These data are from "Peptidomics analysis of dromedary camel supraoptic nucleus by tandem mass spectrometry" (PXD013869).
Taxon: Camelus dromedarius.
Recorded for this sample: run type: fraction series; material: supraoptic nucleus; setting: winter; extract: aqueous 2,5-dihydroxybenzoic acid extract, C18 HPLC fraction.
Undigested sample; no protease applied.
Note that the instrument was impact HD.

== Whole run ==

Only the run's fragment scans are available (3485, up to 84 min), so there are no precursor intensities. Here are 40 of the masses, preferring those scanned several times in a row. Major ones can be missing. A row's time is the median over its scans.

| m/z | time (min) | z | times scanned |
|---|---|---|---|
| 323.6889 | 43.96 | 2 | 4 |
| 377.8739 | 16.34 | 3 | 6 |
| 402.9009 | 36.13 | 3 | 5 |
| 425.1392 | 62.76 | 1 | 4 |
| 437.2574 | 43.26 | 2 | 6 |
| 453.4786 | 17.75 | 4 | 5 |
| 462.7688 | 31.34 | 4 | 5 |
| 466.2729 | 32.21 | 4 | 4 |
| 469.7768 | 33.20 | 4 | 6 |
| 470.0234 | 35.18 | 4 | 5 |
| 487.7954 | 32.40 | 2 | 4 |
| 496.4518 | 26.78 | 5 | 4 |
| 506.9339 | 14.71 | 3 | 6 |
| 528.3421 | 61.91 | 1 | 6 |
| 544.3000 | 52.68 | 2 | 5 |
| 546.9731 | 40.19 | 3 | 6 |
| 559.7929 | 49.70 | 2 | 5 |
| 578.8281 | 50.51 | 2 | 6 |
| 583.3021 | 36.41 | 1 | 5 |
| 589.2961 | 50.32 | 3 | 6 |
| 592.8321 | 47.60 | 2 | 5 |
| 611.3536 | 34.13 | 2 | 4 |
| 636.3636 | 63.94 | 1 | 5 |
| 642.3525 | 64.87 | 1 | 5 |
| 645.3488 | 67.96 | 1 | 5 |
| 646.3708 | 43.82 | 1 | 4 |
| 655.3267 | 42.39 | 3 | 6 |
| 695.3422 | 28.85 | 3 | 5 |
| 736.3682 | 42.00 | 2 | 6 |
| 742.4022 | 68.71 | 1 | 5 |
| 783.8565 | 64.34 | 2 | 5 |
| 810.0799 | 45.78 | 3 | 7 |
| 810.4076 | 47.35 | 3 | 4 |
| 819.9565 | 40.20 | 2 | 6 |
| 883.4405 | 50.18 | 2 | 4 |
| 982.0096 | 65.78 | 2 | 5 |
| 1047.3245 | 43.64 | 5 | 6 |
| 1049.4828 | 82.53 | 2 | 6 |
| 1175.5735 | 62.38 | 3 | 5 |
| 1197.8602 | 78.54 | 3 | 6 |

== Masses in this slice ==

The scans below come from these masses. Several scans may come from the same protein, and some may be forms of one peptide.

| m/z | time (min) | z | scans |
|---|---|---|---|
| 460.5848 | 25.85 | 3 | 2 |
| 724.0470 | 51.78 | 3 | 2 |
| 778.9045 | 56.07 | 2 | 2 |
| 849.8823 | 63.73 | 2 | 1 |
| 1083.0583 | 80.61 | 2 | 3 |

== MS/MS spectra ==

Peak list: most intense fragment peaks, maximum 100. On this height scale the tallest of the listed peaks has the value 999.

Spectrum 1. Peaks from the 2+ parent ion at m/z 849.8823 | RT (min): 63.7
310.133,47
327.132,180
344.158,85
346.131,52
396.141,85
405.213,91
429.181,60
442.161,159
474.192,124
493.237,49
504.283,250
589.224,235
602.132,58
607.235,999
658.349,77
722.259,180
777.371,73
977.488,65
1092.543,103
What it could be:
1. FEKVGDTSLDPNDFD - 0.90
Ion assignments: internal-DPN (327.132), y3 (396.141), b3 (405.213), b4 (504.283), y5-H2O (589.224), y5 (607.235), y6 (722.259), b7 (777.371), b9 (977.488)

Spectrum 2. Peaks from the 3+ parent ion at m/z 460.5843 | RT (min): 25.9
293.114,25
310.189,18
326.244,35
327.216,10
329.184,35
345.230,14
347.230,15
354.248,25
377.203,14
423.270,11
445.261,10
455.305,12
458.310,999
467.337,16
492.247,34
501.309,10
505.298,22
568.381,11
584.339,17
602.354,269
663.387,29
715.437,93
What it could be:
1. YEKAPQGKMKLS - 0.90
Ion assignments: b2 (293.114), y3 (347.230), b4 (492.247), y6 (663.387)

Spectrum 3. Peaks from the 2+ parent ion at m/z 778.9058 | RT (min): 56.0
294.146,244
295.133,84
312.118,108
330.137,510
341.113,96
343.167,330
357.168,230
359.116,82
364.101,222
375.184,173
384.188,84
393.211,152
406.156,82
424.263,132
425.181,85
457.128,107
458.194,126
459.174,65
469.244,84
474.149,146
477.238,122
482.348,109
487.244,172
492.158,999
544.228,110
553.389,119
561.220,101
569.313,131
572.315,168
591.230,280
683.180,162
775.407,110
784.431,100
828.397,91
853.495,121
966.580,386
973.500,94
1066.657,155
What it could be:
1. VRILANGEIVQDDD - 0.90
Ion assignments: y3 (364.101), internal-VQDD (458.194), y4-H2O (474.149), b4 (482.348), y4 (492.158), b5 (553.389), y5 (591.230), b8 (853.495), b9 (966.580)

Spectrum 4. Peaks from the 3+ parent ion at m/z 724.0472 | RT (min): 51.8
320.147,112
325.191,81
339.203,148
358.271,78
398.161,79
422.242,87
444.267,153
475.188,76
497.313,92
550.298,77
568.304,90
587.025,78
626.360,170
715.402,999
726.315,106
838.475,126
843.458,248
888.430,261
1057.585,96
What it could be:
1. LKMADSGGQPQLTQPGKLTEA - 0.90
Ion assignments: y3 (320.147), internal-PQL (339.203), b4 (444.267), internal-PGKLT (497.313), y7 (715.402), y8 (843.458), b9 (888.430), y10 (1057.585)

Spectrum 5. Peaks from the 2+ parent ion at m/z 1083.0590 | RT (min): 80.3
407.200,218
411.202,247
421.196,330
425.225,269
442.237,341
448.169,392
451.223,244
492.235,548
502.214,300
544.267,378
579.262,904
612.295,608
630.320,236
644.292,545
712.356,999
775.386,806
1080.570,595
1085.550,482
What it could be:
1. LDLDSPAPVTAPAAAPVSASSDL - 0.90
Ion assignments: y4 (421.196), y5 (492.235), b5 (544.267), y6 (579.262), b7 (712.356), y8 (775.386), b11 (1080.570), y12 (1085.550)

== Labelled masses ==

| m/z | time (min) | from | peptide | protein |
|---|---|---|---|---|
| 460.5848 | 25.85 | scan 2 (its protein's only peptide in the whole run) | YEKAPQGKMKLS | Novel acetylcholine receptor chaperone (A0A5N4C155) (rests on one peptide) |
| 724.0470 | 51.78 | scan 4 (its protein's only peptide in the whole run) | LKMADSGGQPQLTQPGKLTEA | Protein NDRG2 (A0A5N4E3J5) (rests on one peptide) |
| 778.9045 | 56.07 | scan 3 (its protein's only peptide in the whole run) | VRILANGEIVQDDD | DUF4605 domain-containing protein (A0A5N4DJJ9) (rests on one peptide) |
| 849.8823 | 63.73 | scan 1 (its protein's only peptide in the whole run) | FEKVGDTSLDPNDFD | Methyl-CpG-binding protein 2 (A0A5N4C3T9) (rests on one peptide) |
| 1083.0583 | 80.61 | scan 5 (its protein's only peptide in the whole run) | LDLDSPAPVTAPAAAPVSASSDL | Adaptin ear-binding coat-associated protein 1 (A0A5N4C5Q2) (rests on one peptide) |